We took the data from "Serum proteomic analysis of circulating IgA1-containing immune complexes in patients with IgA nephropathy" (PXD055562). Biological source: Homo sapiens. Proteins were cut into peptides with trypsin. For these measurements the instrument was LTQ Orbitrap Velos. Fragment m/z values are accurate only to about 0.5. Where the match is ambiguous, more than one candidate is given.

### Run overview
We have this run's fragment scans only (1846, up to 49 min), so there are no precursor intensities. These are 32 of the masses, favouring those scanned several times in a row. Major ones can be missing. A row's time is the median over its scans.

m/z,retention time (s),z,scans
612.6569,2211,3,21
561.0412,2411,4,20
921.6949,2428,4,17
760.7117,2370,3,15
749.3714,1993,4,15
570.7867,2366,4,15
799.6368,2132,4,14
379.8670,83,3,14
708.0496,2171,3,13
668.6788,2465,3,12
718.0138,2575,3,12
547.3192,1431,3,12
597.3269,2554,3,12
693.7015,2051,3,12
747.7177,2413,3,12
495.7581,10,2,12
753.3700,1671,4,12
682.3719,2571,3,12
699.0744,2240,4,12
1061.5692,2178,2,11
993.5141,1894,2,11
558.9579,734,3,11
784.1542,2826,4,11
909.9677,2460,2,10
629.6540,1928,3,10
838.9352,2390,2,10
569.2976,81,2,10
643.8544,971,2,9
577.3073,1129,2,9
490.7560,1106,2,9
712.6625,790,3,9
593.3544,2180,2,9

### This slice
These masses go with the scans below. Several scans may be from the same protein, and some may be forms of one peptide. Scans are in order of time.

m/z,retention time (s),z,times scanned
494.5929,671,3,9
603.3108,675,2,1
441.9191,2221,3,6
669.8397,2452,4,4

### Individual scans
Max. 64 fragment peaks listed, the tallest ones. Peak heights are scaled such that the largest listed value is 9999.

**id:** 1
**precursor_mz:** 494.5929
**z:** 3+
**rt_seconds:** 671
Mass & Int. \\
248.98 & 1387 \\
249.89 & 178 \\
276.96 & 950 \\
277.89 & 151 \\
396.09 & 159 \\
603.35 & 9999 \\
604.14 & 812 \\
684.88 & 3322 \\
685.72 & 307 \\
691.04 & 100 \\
Marked peaks: y(12)^2 at 684.88, b(2) +IY at 276.96, a(2) at 248.98, y(5) or y(11)^2 at 603.35
Proposed peptide: IYGNQDTSSQLKK [fairly confident]
Source protein: Inter-alpha-trypsin inhibitor heavy chain H2 (ITIH2, P19823)

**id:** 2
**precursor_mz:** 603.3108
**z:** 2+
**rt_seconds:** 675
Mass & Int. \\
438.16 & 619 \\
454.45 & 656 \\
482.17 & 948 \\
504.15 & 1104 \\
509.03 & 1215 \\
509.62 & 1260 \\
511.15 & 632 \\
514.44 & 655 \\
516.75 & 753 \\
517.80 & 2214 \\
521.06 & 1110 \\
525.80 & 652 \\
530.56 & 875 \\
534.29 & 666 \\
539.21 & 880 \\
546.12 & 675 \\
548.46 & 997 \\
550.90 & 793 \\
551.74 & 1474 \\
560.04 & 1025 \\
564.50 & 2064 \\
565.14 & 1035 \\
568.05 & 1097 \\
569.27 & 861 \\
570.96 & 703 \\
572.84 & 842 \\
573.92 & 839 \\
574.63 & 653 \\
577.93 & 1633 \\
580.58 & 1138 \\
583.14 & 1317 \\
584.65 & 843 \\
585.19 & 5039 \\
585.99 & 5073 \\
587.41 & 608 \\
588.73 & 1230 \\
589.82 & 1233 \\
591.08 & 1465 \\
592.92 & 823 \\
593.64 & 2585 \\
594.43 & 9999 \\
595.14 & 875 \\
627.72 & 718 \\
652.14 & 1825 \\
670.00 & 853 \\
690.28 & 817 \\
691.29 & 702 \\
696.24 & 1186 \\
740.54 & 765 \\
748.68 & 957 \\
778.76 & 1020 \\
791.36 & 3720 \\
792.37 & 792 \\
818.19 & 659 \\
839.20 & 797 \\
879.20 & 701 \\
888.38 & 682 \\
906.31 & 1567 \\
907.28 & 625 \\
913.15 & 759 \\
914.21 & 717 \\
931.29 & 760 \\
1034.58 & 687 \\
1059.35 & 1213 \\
Marked peaks: y(7) at 791.36, y(8) +D at 906.31, y(9) +Q at 1034.58, y(9)^2 at 517.80, y(10)^2 +N at 574.63, b(8) at 818.19, b(9) +L at 931.29, b(10) +K at 1059.35, y(8)-H2O at 888.38, b(6)-H2O at 585.19, b(9)-H2O at 913.15, y(6) or b(7) at 690.28, p-H2O^2 at 594.43, y(7)+i at 792.37, y(8)+i at 907.28
Proposed peptide: GNQDTSSQLKK [confident]
Source protein: Inter-alpha-trypsin inhibitor heavy chain H2 (ITIH2, P19823)

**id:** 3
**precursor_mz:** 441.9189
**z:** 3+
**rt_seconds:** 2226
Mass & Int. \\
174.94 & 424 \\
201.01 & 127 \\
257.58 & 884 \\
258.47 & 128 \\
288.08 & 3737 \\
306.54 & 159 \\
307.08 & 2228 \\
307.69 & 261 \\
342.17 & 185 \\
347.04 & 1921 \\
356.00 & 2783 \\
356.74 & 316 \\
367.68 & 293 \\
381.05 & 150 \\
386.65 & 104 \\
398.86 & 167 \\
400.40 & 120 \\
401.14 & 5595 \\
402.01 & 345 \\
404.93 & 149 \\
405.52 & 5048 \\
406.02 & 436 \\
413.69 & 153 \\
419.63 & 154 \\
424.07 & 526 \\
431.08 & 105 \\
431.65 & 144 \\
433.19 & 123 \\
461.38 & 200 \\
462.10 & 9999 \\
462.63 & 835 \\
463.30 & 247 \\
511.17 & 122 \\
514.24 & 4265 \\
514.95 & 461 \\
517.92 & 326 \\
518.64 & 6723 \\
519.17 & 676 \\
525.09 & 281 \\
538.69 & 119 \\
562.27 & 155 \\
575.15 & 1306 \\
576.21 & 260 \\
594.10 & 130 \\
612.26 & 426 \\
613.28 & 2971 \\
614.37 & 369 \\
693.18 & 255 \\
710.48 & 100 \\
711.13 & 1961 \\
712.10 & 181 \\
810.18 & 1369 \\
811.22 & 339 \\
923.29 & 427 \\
Marked peaks: y(1) +R at 174.94, y(2) +L at 288.08, y(3) +L at 401.14, b(6) at 693.18, b(6)^2 at 347.04, b(8) +TE at 923.29, b(8)^2 at 462.10, b(9)^2 +L at 518.64, b(10)^2 +L at 575.15, y(5)-H2O at 613.28, y(5)-H2O^2 at 307.08, y(6)-H2O^2 at 356.74, y(3)+i at 402.01, y(5)-H2O+i at 614.37
Proposed peptide: ITQHNVTELLR [leaning]
Source protein: Isoform 3 of Dynein axonemal assembly factor 3 (DNAAF3, Q8N9W5-3) (or a close relative), if the peptide is right

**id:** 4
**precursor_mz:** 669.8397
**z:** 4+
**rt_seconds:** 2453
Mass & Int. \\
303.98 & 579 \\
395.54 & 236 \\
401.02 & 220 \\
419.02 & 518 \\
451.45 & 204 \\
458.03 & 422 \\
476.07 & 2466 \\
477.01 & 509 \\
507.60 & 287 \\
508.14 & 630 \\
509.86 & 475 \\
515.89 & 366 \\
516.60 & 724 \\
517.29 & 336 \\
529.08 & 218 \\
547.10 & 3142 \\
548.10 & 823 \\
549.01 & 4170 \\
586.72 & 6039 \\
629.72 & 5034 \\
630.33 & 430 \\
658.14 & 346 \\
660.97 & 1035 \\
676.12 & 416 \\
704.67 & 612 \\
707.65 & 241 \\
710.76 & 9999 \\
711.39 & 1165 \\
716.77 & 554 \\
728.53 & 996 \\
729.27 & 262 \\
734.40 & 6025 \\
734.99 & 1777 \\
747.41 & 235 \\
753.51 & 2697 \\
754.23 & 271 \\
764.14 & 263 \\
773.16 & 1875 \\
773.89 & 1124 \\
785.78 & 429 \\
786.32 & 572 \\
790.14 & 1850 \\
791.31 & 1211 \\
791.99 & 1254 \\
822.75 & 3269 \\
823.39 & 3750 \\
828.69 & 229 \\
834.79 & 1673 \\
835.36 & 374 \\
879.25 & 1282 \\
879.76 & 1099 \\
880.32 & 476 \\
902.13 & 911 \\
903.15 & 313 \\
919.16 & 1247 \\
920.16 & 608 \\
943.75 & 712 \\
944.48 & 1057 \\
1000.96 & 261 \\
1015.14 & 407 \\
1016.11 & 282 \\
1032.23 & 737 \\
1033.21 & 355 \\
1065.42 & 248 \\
Marked peaks: y(3) +DER at 419.02, y(4) +G at 476.07, y(5) +A at 547.10, y(6) +E at 676.12, y(7) +N at 790.14, y(8) +E at 919.16, y(9) +I at 1032.23, b(15)^2 at 823.39, b(15)^3 at 549.01, b(16)^2 +I at 879.25, b(16)^3 at 586.72, b(17)^2 +E at 944.48, b(17)^3 at 629.72, b(18)^2 +N at 1000.96, b(19)^2 +E at 1065.42, b(19)^3 at 710.76, b(20)^3 +A at 734.40, b(21)^3 +G at 753.51, b(22)^3 +D at 791.99, b(23)^3 +E at 834.79, y(3)-H2O at 401.02, y(5)-H2O at 529.08, y(8)-NH3 at 902.13, y(4)+i at 477.01, y(5)+i at 548.10, y(7)+i at 791.31, y(8)-NH3+i at 903.15, y(8)+i at 920.16, y(9)+i at 1033.21
Proposed peptide: MSLDHHIVTPLTSLVIENEAGDER [confident]
Source protein: Inter-alpha-trypsin inhibitor heavy chain H2 (ITIH2, P19823)

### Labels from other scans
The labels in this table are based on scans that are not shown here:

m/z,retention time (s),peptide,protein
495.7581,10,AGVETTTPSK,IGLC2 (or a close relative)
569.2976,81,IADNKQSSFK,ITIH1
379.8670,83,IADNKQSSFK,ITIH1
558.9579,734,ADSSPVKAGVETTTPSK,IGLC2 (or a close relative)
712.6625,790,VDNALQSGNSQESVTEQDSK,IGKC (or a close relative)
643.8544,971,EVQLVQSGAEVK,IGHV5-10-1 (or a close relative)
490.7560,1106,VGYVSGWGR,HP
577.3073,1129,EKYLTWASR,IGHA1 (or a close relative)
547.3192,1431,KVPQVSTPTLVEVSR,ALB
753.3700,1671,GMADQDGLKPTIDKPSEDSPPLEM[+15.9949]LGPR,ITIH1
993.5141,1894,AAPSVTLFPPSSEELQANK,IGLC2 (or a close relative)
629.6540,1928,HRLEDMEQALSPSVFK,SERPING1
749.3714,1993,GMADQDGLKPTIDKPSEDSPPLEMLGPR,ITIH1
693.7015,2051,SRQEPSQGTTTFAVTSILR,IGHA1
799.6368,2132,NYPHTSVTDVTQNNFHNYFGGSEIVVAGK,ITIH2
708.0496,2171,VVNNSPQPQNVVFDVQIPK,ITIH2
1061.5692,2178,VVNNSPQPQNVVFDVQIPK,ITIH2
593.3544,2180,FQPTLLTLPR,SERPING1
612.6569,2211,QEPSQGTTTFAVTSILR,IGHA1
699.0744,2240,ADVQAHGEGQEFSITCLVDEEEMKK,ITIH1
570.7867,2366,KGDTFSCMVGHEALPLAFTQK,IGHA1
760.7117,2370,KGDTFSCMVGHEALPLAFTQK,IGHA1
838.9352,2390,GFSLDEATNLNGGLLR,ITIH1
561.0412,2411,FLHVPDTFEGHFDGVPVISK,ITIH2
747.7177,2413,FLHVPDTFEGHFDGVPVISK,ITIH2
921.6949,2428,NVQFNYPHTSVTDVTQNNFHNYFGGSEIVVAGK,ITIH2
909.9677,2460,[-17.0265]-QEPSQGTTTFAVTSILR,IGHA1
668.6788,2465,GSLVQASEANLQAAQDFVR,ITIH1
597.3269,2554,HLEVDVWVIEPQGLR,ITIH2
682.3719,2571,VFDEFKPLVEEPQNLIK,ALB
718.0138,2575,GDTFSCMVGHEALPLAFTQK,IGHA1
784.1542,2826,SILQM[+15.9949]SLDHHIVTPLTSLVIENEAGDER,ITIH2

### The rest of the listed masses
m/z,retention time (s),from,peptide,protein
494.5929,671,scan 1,IYGNQDTSSQLKK,ITIH2
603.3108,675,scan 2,GNQDTSSQLKK,ITIH2
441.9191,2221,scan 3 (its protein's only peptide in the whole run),ITQHNVTELLR (uncertain),"DNAAF3 (or a close relative), if the peptide is right (rests on one peptide)"
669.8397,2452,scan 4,MSLDHHIVTPLTSLVIENEAGDER,ITIH2

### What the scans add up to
- Scans 1, 2 and 4: 3 peptides of Inter-alpha-trypsin inhibitor heavy chain H2 (ITIH2, P19823). These scans cover residues 476-488 and 615-638 of its 946 residues.